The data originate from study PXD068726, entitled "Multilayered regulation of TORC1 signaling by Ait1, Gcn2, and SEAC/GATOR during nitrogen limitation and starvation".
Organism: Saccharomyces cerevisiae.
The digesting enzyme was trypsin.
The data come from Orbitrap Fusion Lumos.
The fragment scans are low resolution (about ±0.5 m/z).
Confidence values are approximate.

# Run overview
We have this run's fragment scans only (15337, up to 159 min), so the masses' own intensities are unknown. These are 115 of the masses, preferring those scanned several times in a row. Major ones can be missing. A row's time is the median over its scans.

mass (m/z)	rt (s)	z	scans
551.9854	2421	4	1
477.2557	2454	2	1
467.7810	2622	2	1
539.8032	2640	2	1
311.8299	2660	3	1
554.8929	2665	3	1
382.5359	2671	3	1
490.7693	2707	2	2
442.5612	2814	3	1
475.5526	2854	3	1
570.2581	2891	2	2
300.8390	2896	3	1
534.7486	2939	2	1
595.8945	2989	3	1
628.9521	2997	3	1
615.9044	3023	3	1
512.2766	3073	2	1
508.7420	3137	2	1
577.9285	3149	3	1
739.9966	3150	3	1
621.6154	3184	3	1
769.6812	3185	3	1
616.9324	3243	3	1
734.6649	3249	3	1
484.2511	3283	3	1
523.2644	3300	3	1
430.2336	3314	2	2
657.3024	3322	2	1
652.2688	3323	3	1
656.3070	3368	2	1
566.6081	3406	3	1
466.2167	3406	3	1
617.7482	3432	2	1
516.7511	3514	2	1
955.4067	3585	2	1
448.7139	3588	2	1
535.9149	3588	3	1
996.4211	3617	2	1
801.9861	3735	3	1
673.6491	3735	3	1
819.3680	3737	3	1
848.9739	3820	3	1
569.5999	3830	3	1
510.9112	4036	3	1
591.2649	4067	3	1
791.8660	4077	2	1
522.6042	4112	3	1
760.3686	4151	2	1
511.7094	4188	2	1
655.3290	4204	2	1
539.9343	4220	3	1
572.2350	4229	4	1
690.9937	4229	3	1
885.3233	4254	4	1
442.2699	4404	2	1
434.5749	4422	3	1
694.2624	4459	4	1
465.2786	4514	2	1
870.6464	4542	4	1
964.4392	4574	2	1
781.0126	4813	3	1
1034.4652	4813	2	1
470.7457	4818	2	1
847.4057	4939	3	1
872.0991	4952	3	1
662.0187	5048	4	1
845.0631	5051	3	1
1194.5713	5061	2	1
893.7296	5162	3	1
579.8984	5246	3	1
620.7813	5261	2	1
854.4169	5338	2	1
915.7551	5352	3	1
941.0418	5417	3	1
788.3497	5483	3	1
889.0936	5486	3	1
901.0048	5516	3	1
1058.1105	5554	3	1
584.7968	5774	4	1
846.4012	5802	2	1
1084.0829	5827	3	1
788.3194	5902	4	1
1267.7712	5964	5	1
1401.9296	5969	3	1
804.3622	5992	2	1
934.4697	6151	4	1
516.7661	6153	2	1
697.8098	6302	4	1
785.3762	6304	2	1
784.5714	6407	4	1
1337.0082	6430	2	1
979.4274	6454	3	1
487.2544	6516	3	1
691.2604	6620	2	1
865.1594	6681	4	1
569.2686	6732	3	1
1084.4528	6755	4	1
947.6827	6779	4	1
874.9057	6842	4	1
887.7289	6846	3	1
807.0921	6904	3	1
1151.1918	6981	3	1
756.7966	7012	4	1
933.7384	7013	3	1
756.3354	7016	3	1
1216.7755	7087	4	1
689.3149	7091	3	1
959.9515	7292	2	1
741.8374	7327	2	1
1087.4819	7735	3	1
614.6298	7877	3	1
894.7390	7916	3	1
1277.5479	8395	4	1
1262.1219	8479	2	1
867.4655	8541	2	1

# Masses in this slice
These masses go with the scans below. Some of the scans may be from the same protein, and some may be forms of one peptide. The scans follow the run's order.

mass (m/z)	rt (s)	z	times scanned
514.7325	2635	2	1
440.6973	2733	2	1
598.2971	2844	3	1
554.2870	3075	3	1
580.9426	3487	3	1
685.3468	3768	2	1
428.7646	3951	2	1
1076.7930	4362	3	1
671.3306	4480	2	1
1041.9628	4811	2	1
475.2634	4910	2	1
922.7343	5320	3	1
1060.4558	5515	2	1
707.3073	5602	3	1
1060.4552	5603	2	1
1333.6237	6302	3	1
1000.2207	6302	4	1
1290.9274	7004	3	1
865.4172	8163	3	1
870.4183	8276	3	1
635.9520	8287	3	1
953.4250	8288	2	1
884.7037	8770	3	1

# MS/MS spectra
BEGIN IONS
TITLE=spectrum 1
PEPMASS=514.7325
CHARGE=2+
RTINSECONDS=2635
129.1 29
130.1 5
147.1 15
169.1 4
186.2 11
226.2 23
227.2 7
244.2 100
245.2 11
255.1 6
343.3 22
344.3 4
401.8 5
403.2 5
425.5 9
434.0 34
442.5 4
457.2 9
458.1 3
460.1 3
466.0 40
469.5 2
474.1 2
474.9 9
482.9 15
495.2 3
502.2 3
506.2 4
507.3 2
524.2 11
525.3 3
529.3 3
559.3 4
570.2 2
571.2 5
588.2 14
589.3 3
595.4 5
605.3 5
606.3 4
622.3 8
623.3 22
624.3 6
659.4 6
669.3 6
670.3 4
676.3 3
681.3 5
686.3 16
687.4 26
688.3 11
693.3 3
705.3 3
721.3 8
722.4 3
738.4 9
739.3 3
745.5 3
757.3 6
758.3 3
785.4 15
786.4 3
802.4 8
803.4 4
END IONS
Likeliest peptide: KGS(+79.97)M(+15.99)ADVPK (confidence 0.99)
Source protein: Hexokinase-2 (HXK2, P04807) (or a close relative)
Matched peaks:
mz,ion
244.2,y2
466.0,prec-H3PO4++
129.1,y1-H2O
687.4,b7-H3PO4
226.2,y2-H2O
343.3,y3
686.3,b6
147.1,y1
785.4,b7
588.2,b6-H3PO4
186.2,b2
688.3,b7-H3PO4 isotope
802.4,y8-H3PO4
659.4,y6-NH3
757.3,a7
669.3,b6-NH3
255.1,b3-H3PO4
571.2,b5
803.4,y8-H3PO4 isotope
169.1,b2-NH3
745.5,y7-H3PO4
589.3,b6-H3PO4 isotope
676.3,y6
786.4,b7 isotope
529.3,y5

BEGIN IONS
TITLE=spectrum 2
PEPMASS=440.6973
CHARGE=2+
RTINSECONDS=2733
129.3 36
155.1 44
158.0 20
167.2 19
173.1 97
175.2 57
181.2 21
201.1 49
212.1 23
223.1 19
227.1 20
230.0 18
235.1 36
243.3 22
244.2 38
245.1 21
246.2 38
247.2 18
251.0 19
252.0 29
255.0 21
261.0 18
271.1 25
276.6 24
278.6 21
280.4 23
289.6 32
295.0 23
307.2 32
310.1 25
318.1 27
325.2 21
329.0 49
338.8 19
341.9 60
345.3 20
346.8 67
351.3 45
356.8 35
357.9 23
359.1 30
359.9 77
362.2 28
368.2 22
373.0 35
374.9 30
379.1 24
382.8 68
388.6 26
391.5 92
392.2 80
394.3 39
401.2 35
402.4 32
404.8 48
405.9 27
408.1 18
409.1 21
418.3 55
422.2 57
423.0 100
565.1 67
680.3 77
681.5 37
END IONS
Likeliest peptide: AEDFQDR (confidence 0.80)
Source protein: Glycogen phosphorylase (GPH1, P06738), if the peptide is right
Matched peaks:
mz,ion
173.1,a2
680.3,y5
565.1,y4
175.2,y1
418.3,y3
201.1,b2
681.5,y5 isotope

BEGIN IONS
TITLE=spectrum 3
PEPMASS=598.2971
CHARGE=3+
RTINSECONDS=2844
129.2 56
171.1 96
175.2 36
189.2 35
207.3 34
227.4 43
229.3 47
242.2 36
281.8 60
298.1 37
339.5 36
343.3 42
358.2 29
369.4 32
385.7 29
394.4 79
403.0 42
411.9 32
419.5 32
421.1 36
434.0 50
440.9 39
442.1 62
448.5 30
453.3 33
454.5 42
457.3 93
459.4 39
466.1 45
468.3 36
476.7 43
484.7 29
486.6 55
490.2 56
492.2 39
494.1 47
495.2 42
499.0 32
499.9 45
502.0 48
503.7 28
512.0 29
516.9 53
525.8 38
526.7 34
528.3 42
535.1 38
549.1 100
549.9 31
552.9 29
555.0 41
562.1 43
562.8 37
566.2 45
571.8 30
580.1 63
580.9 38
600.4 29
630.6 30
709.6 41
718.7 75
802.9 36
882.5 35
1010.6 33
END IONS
Likeliest peptide: TSAPEAKKS(+79.97)DVAAPQGR (confidence 0.95)
Source protein: Dihydrolipoyllysine-residue acetyltransferase component of pyruvate dehydrogenase complex, mitochondrial (LAT1, P12695)
Matched peaks:
mz,ion
457.3,y4
528.3,y5
555.0,y10++
175.2,y1
802.9,y15++
189.2,b2
512.0,y14+++

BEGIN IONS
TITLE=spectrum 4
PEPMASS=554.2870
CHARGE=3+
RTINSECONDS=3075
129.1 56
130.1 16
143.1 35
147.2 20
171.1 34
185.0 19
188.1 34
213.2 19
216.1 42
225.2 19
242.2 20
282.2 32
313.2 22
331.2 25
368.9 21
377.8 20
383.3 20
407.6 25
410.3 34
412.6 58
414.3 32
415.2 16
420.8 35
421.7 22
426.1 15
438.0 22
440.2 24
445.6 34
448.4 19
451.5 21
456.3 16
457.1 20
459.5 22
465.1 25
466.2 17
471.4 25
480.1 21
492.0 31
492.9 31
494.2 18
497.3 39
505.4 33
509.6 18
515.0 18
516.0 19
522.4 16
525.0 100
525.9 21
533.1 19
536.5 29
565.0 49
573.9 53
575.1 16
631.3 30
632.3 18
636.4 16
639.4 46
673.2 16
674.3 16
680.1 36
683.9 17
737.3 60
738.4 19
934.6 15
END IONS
Likeliest peptide: NTSPDPALKPKT(+79.97)PSK (confidence 0.95)
Source protein: Origin recognition complex subunit 2 (ORC2, P32833)
Matched peaks:
mz,ion
525.0,y10-H3PO4++ or y9++
737.3,y6
129.1,y1-H2O
573.9,y10++
639.4,y6-H3PO4
216.1,b2
680.1,y12++
188.1,a2
414.3,y4-H3PO4
631.3,y11++
331.2,y3
313.2,y3-H2O
147.2,y1
738.4,y6 isotope
494.2,y4-H2O

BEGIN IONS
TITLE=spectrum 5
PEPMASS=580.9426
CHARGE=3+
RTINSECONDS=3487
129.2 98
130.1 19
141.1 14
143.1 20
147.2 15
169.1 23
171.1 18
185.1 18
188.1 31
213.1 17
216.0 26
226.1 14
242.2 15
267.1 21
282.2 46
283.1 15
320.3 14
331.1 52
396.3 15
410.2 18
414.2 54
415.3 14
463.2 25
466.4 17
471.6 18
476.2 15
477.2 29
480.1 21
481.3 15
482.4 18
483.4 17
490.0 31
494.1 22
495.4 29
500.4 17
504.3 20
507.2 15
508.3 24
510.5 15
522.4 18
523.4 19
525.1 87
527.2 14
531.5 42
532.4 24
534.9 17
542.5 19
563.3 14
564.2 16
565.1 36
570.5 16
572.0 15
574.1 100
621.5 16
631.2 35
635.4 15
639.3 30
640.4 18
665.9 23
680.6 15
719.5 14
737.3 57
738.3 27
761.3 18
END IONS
Compared with scan 4, the neutral mass is about 79.97 Da heavier. Shared peaks include that scan's b2, y1, y3, y6 and y10++.
Likeliest peptide: NTS(+79.97)PDPALKPKT(+79.97)PSK (confidence 0.70) / NT(+79.97)SPDPALKPKT(+79.97)PSK (confidence 0.25)
Source protein: Origin recognition complex subunit 2 (ORC2, P32833)
Matched peaks for the first candidate:
mz,ion
574.1,y10++
129.2,y1-H2O
525.1,y9++ or y10-H3PO4++
737.3,y6
414.2,y4-H3PO4
331.1,y3
631.2,y11++ or y12-H3PO4++
188.1,a2
490.0,y8++
639.3,y6-H3PO4
738.3,y6 isotope
216.0,b2
480.1,b4
147.2,y1
415.3,y4-H3PO4 isotope

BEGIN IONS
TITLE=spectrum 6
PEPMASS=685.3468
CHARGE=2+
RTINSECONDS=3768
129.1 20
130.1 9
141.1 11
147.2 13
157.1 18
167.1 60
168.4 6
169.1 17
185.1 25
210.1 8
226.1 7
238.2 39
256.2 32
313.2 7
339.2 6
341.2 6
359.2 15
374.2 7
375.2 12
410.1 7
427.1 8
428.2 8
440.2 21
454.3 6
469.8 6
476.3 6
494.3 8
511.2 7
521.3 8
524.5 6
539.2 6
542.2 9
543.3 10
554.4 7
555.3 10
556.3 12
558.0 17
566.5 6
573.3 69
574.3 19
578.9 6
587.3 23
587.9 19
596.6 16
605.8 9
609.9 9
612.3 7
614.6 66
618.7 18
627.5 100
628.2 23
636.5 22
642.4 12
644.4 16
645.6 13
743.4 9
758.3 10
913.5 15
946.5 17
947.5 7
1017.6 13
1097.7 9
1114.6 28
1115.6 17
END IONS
Likeliest peptide: RLSSVVTTS(+79.97)PDK (confidence 0.80) / RLSSVVTT(+79.97)SPDK (confidence 0.15)
Source protein: Bud site selection protein 6 (BUD6, P41697)
Matched peaks for the first candidate:
mz,ion
627.5,y5
636.5,prec-H3PO4++
129.1,a1 or y1-H2O
913.5,b9-H3PO4
359.2,y3
147.2,y1
642.4,b6
543.3,b5
743.4,b7
427.1,b4-NH3
612.3,b11++
341.2,y3-H2O
339.2,b3-H2O

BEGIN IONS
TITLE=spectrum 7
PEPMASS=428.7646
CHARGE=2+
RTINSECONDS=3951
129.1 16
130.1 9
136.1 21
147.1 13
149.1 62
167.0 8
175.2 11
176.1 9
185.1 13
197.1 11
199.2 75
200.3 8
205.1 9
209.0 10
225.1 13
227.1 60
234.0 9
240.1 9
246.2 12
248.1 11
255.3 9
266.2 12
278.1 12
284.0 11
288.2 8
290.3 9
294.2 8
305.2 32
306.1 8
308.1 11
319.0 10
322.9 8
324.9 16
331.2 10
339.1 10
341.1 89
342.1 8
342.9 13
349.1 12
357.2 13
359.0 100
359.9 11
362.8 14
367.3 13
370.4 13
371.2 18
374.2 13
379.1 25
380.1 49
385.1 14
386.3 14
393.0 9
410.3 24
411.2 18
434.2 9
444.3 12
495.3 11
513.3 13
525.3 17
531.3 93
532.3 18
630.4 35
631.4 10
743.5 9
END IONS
Likeliest peptide: ILVPEGTK (confidence 0.99)
Source protein: Dihydrolipoyllysine-residue acetyltransferase component of pyruvate dehydrogenase complex, mitochondrial (LAT1, P12695)
Matched peaks:
mz,ion
531.3,y5
199.2,a2
227.1,b2
630.4,y6
305.2,y3
532.3,y5 isotope
129.1,y1-H2O
147.1,y1
308.1,b3-H2O
248.1,y2
631.4,y6 isotope
434.2,y4
743.5,y7

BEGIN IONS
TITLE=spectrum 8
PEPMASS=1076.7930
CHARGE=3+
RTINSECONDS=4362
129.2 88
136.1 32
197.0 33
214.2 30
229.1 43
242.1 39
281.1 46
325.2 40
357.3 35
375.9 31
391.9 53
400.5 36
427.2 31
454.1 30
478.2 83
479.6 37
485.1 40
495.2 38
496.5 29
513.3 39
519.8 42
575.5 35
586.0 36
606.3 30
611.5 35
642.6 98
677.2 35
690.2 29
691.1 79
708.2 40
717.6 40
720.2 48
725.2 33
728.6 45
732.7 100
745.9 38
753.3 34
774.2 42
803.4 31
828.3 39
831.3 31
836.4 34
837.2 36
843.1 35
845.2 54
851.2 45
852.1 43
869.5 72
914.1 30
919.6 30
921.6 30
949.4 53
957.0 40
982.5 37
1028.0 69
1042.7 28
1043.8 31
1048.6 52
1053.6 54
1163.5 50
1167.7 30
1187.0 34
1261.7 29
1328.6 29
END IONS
Likeliest peptide: QLAHEEHINNDGDNDDENSNNIES(+79.97)SPLK (confidence 0.90)
Source protein: DASH complex subunit ASK1 (ASK1, P35734)
Matched peaks:
mz,ion
129.2,y1-H2O
845.2,b7
708.2,b6
242.1,b2
513.3,y5-H3PO4
357.3,y3
611.5,y5
214.2,a2
690.2,b6-H2O

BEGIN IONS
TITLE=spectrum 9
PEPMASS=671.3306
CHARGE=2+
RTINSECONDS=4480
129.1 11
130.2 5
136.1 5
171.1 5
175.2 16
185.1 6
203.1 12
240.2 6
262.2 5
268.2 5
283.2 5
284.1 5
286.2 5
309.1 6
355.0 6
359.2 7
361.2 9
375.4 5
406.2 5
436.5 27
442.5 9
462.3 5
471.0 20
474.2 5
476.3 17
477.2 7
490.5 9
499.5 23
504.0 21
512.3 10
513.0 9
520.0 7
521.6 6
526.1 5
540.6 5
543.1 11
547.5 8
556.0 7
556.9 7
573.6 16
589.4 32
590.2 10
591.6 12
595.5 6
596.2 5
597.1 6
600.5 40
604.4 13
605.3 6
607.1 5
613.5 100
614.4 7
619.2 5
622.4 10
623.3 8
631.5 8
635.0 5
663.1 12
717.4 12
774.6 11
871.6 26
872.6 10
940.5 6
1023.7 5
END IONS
Likeliest peptide: DSTS(+79.97)PGKLTLSR (confidence 0.90) / DST(+79.97)SPGKLTLSR (confidence 0.05)
Source protein: Origin recognition complex subunit 2 (ORC2, P32833)
Matched peaks for the first candidate:
mz,ion
613.5,y11++
589.4,y5
436.5,y8++
871.6,y8
471.0,b4
476.3,y4
175.2,y1 or a2
717.4,y6
203.1,b2
774.6,y7
872.6,y8 isotope
590.2,y5 isotope
622.4,prec-H3PO4++
359.2,y6++
477.2,y4 isotope
185.1,b2-H2O
940.5,y9-H3PO4
286.2,b3-H2O
607.1,b6-H2O
262.2,y2

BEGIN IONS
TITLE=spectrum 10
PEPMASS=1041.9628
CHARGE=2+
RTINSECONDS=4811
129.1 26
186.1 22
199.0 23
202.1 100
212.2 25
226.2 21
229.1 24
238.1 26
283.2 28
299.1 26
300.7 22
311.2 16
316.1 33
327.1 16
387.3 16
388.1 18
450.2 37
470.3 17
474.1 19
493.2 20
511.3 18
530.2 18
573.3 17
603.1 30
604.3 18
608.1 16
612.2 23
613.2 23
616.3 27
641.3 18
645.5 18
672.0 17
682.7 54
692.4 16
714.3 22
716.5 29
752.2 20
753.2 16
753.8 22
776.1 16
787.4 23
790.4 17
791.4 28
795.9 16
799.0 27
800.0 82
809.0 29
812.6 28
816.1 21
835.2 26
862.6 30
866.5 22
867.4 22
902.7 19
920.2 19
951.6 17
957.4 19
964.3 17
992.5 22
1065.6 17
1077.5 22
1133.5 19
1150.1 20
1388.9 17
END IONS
Likeliest peptide: SNNAPNAS(+79.97)DDDDALSQLKK (confidence 0.98)
Source protein: Bud site selection protein 6 (BUD6, P41697)
Matched peaks:
mz,ion
202.1,b2
800.0,y15-H3PO4++
316.1,b3
716.5,y6
299.1,b3-NH3
129.1,y1-H2O
787.4,y7
641.3,a7

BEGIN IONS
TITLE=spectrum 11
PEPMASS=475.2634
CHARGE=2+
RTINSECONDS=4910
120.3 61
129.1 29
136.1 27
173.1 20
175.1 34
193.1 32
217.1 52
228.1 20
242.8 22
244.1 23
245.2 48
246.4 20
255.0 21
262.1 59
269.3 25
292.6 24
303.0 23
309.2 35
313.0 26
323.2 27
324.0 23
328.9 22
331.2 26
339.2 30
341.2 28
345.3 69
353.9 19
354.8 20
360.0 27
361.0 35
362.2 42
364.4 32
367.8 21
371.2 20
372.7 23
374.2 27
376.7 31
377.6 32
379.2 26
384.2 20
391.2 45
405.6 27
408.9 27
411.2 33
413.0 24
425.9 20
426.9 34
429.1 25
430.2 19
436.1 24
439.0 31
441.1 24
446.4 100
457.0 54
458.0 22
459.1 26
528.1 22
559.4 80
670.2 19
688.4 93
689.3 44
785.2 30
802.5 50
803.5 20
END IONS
Likeliest peptide: FNELTGLR (confidence 0.99)
Source protein: Sulfite reductase [NADPH] flavoprotein component (MET10, P39692)
Matched peaks:
mz,ion
446.4,y4
688.4,y6
559.4,y5
345.3,y3
262.1,b2
802.5,y7
245.2,b2-NH3
391.2,b3
689.3,y6 isotope
175.1,y1
374.2,b3-NH3
244.1,b2-H2O
803.5,y7 isotope

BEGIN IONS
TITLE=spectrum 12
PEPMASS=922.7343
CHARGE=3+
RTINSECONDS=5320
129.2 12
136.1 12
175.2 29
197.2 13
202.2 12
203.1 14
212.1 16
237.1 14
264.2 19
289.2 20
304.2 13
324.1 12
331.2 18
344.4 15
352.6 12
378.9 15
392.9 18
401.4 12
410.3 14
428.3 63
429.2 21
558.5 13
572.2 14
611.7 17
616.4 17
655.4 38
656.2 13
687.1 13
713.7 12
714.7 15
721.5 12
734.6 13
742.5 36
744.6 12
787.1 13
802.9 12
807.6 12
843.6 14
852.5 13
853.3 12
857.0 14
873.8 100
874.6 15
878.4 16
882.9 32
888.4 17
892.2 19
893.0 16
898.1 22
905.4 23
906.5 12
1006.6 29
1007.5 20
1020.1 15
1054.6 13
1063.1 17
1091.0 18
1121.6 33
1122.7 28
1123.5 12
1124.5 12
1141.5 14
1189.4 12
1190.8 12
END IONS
Likeliest peptide: SDS(+79.97)NSASSNREQDSVDTYSNIPVGR selected as M+1 (confidence 0.25) / SDSNS(+79.97)ASSNREQDSVDTYSNIPVGR selected as M+1 (confidence 0.25) / S(+79.97)DSNSASSNREQDSVDTYSNIPVGR selected as M+1 (confidence 0.10) / SDSNSASSNREQDS(+79.97)VDTYSNIPVGR selected as M+1 (confidence 0.10)
Source protein: Activator of stress genes 1 (ASG1, P40467), if the peptide is right
Matched peaks for the first candidate:
mz,ion
428.3,y4
655.4,y6
742.5,y7
1121.6,y10
1006.6,y9
175.2,y1
1122.7,y10 isotope
905.4,y8
429.2,y4 isotope
1007.5,y9 isotope
331.2,y3
1141.5,y21++
203.1,b2
410.3,y4-H2O
906.5,y8 isotope
136.1,imm Y

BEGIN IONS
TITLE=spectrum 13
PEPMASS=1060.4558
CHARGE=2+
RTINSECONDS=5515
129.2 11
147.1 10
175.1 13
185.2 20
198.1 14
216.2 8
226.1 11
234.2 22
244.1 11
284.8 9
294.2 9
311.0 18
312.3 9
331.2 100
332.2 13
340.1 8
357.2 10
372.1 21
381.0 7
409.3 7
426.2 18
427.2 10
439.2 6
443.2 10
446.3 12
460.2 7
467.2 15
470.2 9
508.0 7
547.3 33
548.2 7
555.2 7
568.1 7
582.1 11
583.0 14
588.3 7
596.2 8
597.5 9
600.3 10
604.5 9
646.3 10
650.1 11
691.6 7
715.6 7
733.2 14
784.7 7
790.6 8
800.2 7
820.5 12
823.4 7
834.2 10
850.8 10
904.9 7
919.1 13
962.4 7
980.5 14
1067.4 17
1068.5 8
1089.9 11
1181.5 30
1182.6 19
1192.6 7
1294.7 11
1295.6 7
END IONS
Likeliest peptide: SSS(+79.97)QLDQLNSC(+57.02)SSVTDPSK (confidence 0.80) / SS(+79.97)SQLDQLNSC(+57.02)SSVTDPSK (confidence 0.10) / S(+79.97)SSQLDQLNSC(+57.02)SSVTDPSK (confidence 0.05)
Source protein: Serine/threonine-protein kinase SCH9 (SCH9, P11792)
Matched peaks for the first candidate:
mz,ion
331.2,y3
547.3,y5
1181.5,y11
234.2,y2
372.1,b4-H3PO4
1182.6,y11 isotope
1067.4,y10
980.5,y9
175.1,b2
820.5,y8
446.3,y4
244.1,b3-H3PO4
129.2,y1-H2O
1294.7,y12
147.1,y1 or a2
600.3,b6-H3PO4
646.3,y6
470.2,b4
216.2,y2-H2O
1068.5,y10 isotope
1295.6,y12 isotope
555.2,a5
962.4,y9-H2O
548.2,y5 isotope

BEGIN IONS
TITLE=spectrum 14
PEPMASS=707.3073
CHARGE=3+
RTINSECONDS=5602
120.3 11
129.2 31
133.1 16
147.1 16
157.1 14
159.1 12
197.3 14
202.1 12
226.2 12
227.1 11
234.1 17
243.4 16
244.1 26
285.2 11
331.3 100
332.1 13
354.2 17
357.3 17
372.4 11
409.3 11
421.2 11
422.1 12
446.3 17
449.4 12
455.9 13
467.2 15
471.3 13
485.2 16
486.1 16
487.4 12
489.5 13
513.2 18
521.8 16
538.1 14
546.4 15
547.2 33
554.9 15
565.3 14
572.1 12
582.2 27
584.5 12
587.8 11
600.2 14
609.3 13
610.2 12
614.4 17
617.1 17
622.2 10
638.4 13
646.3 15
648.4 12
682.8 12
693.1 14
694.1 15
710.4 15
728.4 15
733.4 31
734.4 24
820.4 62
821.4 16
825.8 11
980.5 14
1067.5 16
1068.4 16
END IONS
Likeliest peptide: SS(+79.97)SQLDQLNSC(+57.02)SSVTDPSK (confidence 0.45) / S(+79.97)SSQLDQLNSC(+57.02)SSVTDPSK (confidence 0.40) / SSS(+79.97)QLDQLNSC(+57.02)SSVTDPSK (confidence 0.15)
Source protein: Serine/threonine-protein kinase SCH9 (SCH9, P11792)
Matched peaks for the first candidate:
mz,ion
331.3,y3
820.4,y8
547.2,y5
129.2,y1-H2O
733.4,y7
244.1,b3-H3PO4
446.3,y4
234.1,y2
1067.5,y10
821.4,y8 isotope
147.1,y1
485.2,b5-H3PO4
521.8,b10-H3PO4++
646.3,y6
980.5,y9
600.2,b6-H3PO4

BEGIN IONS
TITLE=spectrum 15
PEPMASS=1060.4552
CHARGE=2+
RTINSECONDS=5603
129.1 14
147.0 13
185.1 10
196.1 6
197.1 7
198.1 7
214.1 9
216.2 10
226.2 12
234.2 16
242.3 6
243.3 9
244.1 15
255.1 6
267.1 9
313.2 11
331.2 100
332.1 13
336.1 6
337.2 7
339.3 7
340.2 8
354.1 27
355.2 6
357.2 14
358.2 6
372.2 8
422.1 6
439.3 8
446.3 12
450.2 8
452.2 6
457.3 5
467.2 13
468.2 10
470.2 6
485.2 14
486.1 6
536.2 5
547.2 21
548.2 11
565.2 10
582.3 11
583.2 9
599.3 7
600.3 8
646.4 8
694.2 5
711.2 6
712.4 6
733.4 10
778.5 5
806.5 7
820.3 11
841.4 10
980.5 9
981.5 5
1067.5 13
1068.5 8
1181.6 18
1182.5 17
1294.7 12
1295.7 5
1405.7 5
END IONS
Likeliest peptide: SS(+79.97)SQLDQLNSC(+57.02)SSVTDPSK (confidence 0.65) / SSS(+79.97)QLDQLNSC(+57.02)SSVTDPSK (confidence 0.15) / S(+79.97)SSQLDQLNSC(+57.02)SSVTDPSK (confidence 0.15)
Source protein: Serine/threonine-protein kinase SCH9 (SCH9, P11792)
Matched peaks for the first candidate:
mz,ion
331.2,y3
547.2,y5
1181.6,y11
234.2,y2
244.1,b3-H3PO4
485.2,b5-H3PO4
129.1,y1-H2O
1067.5,y10
147.0,y1
446.3,y4
1294.7,y12
820.3,y8
582.3,y11-H2O++
313.2,y3-H2O
216.2,y2-H2O
733.4,y7
565.2,b5-H2O
841.4,b8-H3PO4
583.2,b5
980.5,y9
1068.5,y10 isotope
646.4,y6
600.3,b6-H3PO4
372.2,b4-H3PO4
255.1,b2
470.2,b4
486.1,b5-H3PO4 isotope
452.2,b4-H2O
1295.7,y12 isotope
1405.7,y13-NH3
981.5,y9 isotope

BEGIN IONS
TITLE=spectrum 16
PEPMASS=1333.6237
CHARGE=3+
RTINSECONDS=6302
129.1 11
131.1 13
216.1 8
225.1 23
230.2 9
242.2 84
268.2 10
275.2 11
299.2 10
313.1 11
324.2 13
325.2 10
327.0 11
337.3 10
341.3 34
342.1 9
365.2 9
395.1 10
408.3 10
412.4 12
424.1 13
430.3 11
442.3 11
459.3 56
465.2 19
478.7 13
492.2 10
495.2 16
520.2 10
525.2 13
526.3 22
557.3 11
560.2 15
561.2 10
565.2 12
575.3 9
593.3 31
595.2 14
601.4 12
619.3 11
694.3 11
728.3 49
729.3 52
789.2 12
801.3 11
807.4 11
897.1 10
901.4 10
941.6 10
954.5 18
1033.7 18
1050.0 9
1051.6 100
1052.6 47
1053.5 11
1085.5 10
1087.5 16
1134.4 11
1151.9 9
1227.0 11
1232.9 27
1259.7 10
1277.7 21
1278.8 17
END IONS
Likeliest peptide: IQVATTTYEDNVTPQTDDNFVSNS(+79.97)PEPPEPATPSKK selected as M+1 (confidence 0.55) / IQVATTTYEDNVTPQTDDNFVS(+79.97)NSPEPPEPATPSKK selected as M+1 (confidence 0.10) / IQVATTTYEDNVT(+79.97)PQTDDNFVSNSPEPPEPATPSKK selected as M+1 (confidence 0.10)
Source protein: Origin recognition complex subunit 2 (ORC2, P32833), if the peptide is right
Matched peaks for the first candidate:
mz,ion
1051.6,y10
242.2,b2
459.3,y4
728.3,y7
1052.6,y10 isotope
341.3,b3
1232.9,y23-H3PO4++ or y22++
225.1,b2-NH3
526.3,y10++
1277.7,y12 or b23++
954.5,y9 or y18-H3PO4++
560.2,y5
324.2,b3-NH3
412.4,b4
275.2,y2
442.3,y4-NH3
129.1,y1-H2O
1259.7,y12-H2O
230.2,y4++

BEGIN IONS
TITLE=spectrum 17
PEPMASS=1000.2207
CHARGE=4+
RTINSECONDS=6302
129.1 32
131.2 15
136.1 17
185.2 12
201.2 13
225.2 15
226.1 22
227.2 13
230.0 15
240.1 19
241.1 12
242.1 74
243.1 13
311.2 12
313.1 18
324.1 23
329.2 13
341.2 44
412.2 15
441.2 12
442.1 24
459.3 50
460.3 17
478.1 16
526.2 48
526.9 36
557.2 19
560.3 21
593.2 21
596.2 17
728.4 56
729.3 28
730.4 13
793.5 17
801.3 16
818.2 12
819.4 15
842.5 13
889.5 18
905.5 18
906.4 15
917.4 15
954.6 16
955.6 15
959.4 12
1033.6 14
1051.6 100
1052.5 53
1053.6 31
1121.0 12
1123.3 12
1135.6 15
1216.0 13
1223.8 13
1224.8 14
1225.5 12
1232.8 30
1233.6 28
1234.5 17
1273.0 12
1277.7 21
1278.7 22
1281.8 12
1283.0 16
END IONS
Likeliest peptide: IQVATTTYEDNVTPQTDDNFVSNS(+79.97)PEPPEPATPSKK (confidence 0.35) / IQVATTTYEDNVT(+79.97)PQTDDNFVSNSPEPPEPATPSKK (confidence 0.15) / IQVATTTYEDNVTPQT(+79.97)DDNFVSNSPEPPEPATPSKK (confidence 0.15) / IQVATTTYEDNVTPQTDDNFVS(+79.97)NSPEPPEPATPSKK (confidence 0.10)
Source protein: Origin recognition complex subunit 2 (ORC2, P32833), if the peptide is right
Matched peaks for the first candidate:
mz,ion
1051.6,y10
242.1,b2
728.4,y7
1052.5,y10 isotope
459.3,y4
526.2,y10++
341.2,b3
129.1,y1-H2O
1232.8,y23-H3PO4++ or y22++
729.3,y7 isotope
1277.7,y12
560.3,y5
313.1,a3
460.3,y4 isotope
136.1,imm Y
596.2,b6-H2O
954.6,y9 or y18-H3PO4++
412.2,b4
1033.6,y10-H2O
441.2,y4-H2O
1281.8,y23++

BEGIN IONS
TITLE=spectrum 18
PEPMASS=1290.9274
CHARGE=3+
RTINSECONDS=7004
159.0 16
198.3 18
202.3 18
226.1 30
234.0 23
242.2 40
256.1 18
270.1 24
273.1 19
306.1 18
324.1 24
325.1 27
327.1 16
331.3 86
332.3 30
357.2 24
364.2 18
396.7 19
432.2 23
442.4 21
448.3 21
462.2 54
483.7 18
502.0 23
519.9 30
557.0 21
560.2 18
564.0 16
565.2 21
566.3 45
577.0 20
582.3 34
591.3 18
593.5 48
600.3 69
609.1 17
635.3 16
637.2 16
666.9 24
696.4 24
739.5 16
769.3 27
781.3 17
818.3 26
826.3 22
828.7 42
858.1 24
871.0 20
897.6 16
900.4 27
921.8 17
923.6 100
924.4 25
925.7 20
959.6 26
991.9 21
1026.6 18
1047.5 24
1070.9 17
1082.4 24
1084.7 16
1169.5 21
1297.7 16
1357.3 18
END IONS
Likeliest peptide: IQVATTTYEDNVTPQTDDNFVSNS(+79.97)PEPPEPATPSK selected as M+1 (confidence 0.50) / IQVATTTYEDNVT(+79.97)PQTDDNFVSNSPEPPEPATPSK selected as M+1 (confidence 0.10) / IQVATTTYEDNVTPQTDDNFVS(+79.97)NSPEPPEPATPSK selected as M+1 (confidence 0.10)
Source protein: Origin recognition complex subunit 2 (ORC2, P32833), if the peptide is right
Matched peaks for the first candidate:
mz,ion
923.6,y9
331.3,y3
600.3,y6
462.2,y9++
242.2,b2
924.4,y9 isotope
324.1,b3-NH3
234.0,y2
432.2,y4
826.3,y8
1169.5,y21++

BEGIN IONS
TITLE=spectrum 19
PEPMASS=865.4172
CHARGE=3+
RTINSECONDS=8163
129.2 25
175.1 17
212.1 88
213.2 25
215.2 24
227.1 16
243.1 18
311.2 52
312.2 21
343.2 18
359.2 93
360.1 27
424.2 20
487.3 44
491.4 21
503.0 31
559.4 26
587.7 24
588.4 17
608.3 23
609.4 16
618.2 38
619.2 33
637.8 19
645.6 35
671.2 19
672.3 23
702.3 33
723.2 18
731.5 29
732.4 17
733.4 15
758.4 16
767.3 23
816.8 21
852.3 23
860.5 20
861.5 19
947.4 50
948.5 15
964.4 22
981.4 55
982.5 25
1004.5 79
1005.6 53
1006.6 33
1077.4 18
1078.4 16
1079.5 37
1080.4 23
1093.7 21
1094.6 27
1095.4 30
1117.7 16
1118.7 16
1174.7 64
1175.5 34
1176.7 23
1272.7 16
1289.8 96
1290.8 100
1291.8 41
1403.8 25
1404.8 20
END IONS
Likeliest peptide: PNVLS(+79.97)DDEELLN(+0.98)GLGSEIMKPSR (confidence 0.90)
Source protein: Putative 6-phosphofructo-2-kinase/fructose-2,6-bisphosphatase YLR345W (YLR345W, Q06137)
Matched peaks:
mz,ion
1289.8,y12
359.2,y3
212.1,b2
1004.5,y9
1174.7,y11
981.4,b9-H3PO4
1005.6,y9 isotope
311.2,b3
947.4,y8
487.3,y4
618.2,y5
1079.5,b9
645.6,y12++
1175.5,y11 isotope
702.3,y13++ or b12-H2O++
503.0,y9++
731.5,y6
1094.6,b10-H3PO4
360.1,y3 isotope
559.4,y10++
982.5,b9-H3PO4 isotope
587.7,y11++
1080.4,b9 isotope
608.3,b6-H3PO4
852.3,b8-H3PO4
1093.7,y20-H3PO4++
424.2,b4
860.5,y7
732.4,y6 isotope
175.1,y1
1118.7,b20++
758.4,y14++
1117.7,y10
1272.7,y12-NH3
948.5,y8 isotope

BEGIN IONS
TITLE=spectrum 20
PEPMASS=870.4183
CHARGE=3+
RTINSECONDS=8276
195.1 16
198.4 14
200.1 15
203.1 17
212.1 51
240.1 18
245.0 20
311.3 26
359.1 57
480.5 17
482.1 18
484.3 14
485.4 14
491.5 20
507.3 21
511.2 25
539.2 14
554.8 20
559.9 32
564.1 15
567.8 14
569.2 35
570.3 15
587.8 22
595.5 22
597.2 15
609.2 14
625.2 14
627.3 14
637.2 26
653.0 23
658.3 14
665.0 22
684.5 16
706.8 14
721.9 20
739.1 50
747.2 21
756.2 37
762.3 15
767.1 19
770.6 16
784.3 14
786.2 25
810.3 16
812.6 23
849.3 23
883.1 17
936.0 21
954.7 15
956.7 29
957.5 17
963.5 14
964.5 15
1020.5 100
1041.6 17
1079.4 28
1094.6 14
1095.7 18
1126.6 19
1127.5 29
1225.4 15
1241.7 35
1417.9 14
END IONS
Against scan 19, this peptide measures about 15.00 Da heavier. Recurring here: scan 19's b2, b9 and y3. Moved by the same mass, divided by the ion's charge: that scan's y12++ to 653.0.
Likeliest peptide: PNVLS(+79.97)DDEELLNGLGSEIM(+15.99)KPSR (confidence 0.99)
Source protein: Putative 6-phosphofructo-2-kinase/fructose-2,6-bisphosphatase YLR345W (YLR345W, Q06137)
Matched peaks:
mz,ion
1020.5,y9
359.1,y3
212.1,b2
739.1,b13++
1079.4,b9
511.2,y14+++ or y9++
653.0,y12++
883.1,b17-H3PO4++
195.1,b2-NH3
963.5,y8
1417.9,y13
1094.6,b10-H3PO4

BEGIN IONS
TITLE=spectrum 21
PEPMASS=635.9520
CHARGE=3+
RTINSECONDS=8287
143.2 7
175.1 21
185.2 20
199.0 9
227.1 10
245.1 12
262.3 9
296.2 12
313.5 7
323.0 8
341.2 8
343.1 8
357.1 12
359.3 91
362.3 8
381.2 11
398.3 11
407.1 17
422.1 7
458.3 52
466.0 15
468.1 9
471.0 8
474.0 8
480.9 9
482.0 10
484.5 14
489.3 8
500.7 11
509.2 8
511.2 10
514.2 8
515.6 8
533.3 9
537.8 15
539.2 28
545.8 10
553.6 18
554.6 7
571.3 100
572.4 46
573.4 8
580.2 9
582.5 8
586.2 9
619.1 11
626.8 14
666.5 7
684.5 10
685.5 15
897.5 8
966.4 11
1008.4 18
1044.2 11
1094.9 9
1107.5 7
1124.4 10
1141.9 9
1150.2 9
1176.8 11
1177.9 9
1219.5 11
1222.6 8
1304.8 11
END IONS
Likeliest peptide: IGADS(+79.97)ISS(+79.97)SDEILVPSR (confidence 0.30) / IGADS(+79.97)ISSS(+79.97)DEILVPSR (confidence 0.25) / IGADS(+79.97)IS(+79.97)SSDEILVPSR (confidence 0.20) / IGADSISS(+79.97)S(+79.97)DEILVPSR (confidence 0.10)
Source protein: High affinity cysteine transporter (YCT1, Q12235)
Matched peaks for the first candidate:
mz,ion
571.3,y5
359.3,y3
458.3,y4
572.4,y5 isotope
539.2,b6-H3PO4
175.1,y1
357.1,b4
1124.4,b11-H3PO4
684.5,y6
262.3,y2
341.2,y3-H2O
1222.6,b11
666.5,y6-H2O
143.2,a2

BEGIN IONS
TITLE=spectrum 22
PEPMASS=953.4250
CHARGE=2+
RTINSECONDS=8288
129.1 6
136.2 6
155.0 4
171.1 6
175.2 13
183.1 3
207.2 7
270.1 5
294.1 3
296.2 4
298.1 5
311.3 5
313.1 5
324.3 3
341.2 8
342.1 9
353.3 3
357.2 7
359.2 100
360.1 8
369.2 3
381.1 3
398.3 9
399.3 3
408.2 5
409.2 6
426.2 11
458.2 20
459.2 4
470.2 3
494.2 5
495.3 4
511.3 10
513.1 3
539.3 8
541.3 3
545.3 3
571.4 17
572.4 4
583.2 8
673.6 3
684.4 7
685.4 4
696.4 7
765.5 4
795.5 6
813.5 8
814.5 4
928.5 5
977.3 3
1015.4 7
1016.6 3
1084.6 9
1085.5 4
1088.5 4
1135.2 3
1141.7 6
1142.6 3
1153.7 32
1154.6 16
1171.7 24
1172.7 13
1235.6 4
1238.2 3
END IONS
Likeliest peptide: IGADS(+79.97)ISS(+79.97)SDEILVPSR (confidence 0.50) / IGADS(+79.97)IS(+79.97)SSDEILVPSR (confidence 0.40) / IGADS(+79.97)ISSS(+79.97)DEILVPSR (confidence 0.05)
Source protein: High affinity cysteine transporter (YCT1, Q12235)
Matched peaks for the first candidate:
mz,ion
359.2,y3
1171.7,y11-H3PO4
458.2,y4
571.4,y5
175.2,y1
1172.7,y11-H3PO4 isotope
426.2,b5-H3PO4
342.1,y3-NH3
1084.6,y10-H3PO4
539.3,b6-H3PO4
813.5,y7
341.2,y3-H2O
360.1,y3 isotope
684.4,y6
696.4,a7
357.2,b4
171.1,b2
795.5,y7-H2O
928.5,y8
814.5,y7 isotope
1085.5,y10-H3PO4 isotope
459.2,y4 isotope
685.4,y6 isotope
572.4,y5 isotope

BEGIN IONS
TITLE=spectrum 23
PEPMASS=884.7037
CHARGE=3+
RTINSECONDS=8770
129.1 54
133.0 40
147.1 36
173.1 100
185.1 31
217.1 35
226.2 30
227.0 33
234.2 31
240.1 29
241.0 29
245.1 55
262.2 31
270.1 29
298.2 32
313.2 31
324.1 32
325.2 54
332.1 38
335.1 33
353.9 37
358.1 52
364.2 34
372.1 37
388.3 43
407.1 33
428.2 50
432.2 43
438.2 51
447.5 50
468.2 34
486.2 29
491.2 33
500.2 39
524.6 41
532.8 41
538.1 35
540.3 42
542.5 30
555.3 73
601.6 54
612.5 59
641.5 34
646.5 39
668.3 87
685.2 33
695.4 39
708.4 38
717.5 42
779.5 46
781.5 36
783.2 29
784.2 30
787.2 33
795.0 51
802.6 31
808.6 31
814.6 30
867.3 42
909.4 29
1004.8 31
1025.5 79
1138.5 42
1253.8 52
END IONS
Likeliest peptide: SLNGEEDDES(+79.97)DQDLDEILSSFSK (confidence 0.90) / S(+79.97)LNGEEDDESDQDLDEILSSFSK (confidence 0.10)
Source protein: Kelch repeat-containing protein 3 (KEL3, Q08979)
Matched peaks for the first candidate:
mz,ion
173.1,a2
668.3,y6
1025.5,y9
555.3,y5
129.1,y1-H2O
1253.8,b22++ or y11
1138.5,y10
372.1,b4
781.5,y7
147.1,y1
468.2,y4
234.2,y2
814.6,b14++
783.2,y14-H3PO4++

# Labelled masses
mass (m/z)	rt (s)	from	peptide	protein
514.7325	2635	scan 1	KGS(+79.97)M(+15.99)ADVPK	HXK2 (or a close relative)
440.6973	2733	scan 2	AEDFQDR (uncertain)	GPH1, if the peptide is right
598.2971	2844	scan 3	TSAPEAKKS(+79.97)DVAAPQGR	LAT1
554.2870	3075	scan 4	NTSPDPALKPKT(+79.97)PSK	ORC2
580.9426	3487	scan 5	NTS(+79.97)PDPALKPKT(+79.97)PSK (site uncertain)	ORC2
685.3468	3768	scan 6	RLSSVVTTS(+79.97)PDK (site uncertain)	BUD6
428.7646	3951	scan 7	ILVPEGTK	LAT1
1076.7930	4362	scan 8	QLAHEEHINNDGDNDDENSNNIES(+79.97)SPLK	ASK1
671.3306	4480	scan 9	DSTS(+79.97)PGKLTLSR (site uncertain)	ORC2
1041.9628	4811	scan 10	SNNAPNAS(+79.97)DDDDALSQLKK	BUD6
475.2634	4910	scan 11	FNELTGLR	MET10
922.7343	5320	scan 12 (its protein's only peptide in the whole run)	SDS(+79.97)NSASSNREQDSVDTYSNIPVGR selected as M+1 (only a guess)	ASG1, if the peptide is right (rests on one peptide)
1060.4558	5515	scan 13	SSS(+79.97)QLDQLNSC(+57.02)SSVTDPSK (site uncertain)	SCH9
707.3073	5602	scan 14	SS(+79.97)SQLDQLNSC(+57.02)SSVTDPSK (site uncertain)	SCH9
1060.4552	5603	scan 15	SS(+79.97)SQLDQLNSC(+57.02)SSVTDPSK (site uncertain)	SCH9
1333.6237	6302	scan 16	IQVATTTYEDNVTPQTDDNFVSNS(+79.97)PEPPEPATPSKK selected as M+1 (uncertain)	ORC2, if the peptide is right
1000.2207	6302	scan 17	IQVATTTYEDNVTPQTDDNFVSNS(+79.97)PEPPEPATPSKK (only a guess)	ORC2, if the peptide is right
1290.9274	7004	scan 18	IQVATTTYEDNVTPQTDDNFVSNS(+79.97)PEPPEPATPSK selected as M+1 (uncertain)	ORC2, if the peptide is right
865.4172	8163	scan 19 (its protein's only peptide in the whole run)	PNVLS(+79.97)DDEELLN(+0.98)GLGSEIMKPSR	YLR345W (rests on one peptide)
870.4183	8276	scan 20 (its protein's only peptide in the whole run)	PNVLS(+79.97)DDEELLNGLGSEIM(+15.99)KPSR	YLR345W (rests on one peptide)
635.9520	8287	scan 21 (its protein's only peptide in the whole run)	IGADS(+79.97)ISS(+79.97)SDEILVPSR (site uncertain)	YCT1 (rests on one peptide)
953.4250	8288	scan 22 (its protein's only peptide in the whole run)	IGADS(+79.97)ISS(+79.97)SDEILVPSR (site uncertain)	YCT1 (rests on one peptide)
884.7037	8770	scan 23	SLNGEEDDES(+79.97)DQDLDEILSSFSK (site uncertain)	KEL3

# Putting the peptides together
- Scans 3 and 7: 2 peptides of Dihydrolipoyllysine-residue acetyltransferase component of pyruvate dehydrogenase complex, mitochondrial (LAT1, P12695). These scans cover residues 91-98 and 157-173 of its 482 residues.
- Scans 4, 5 and 9: 2 peptides of Origin recognition complex subunit 2 (ORC2, P32833). These scans cover residues 59-73 and 203-214 of its 620 residues. Scans 16, 17 and 18 may belong here too.
- Scans 6 and 10: 2 peptides of Bud site selection protein 6 (BUD6, P41697). These scans cover residues 226-244 and 345-356 of its 788 residues.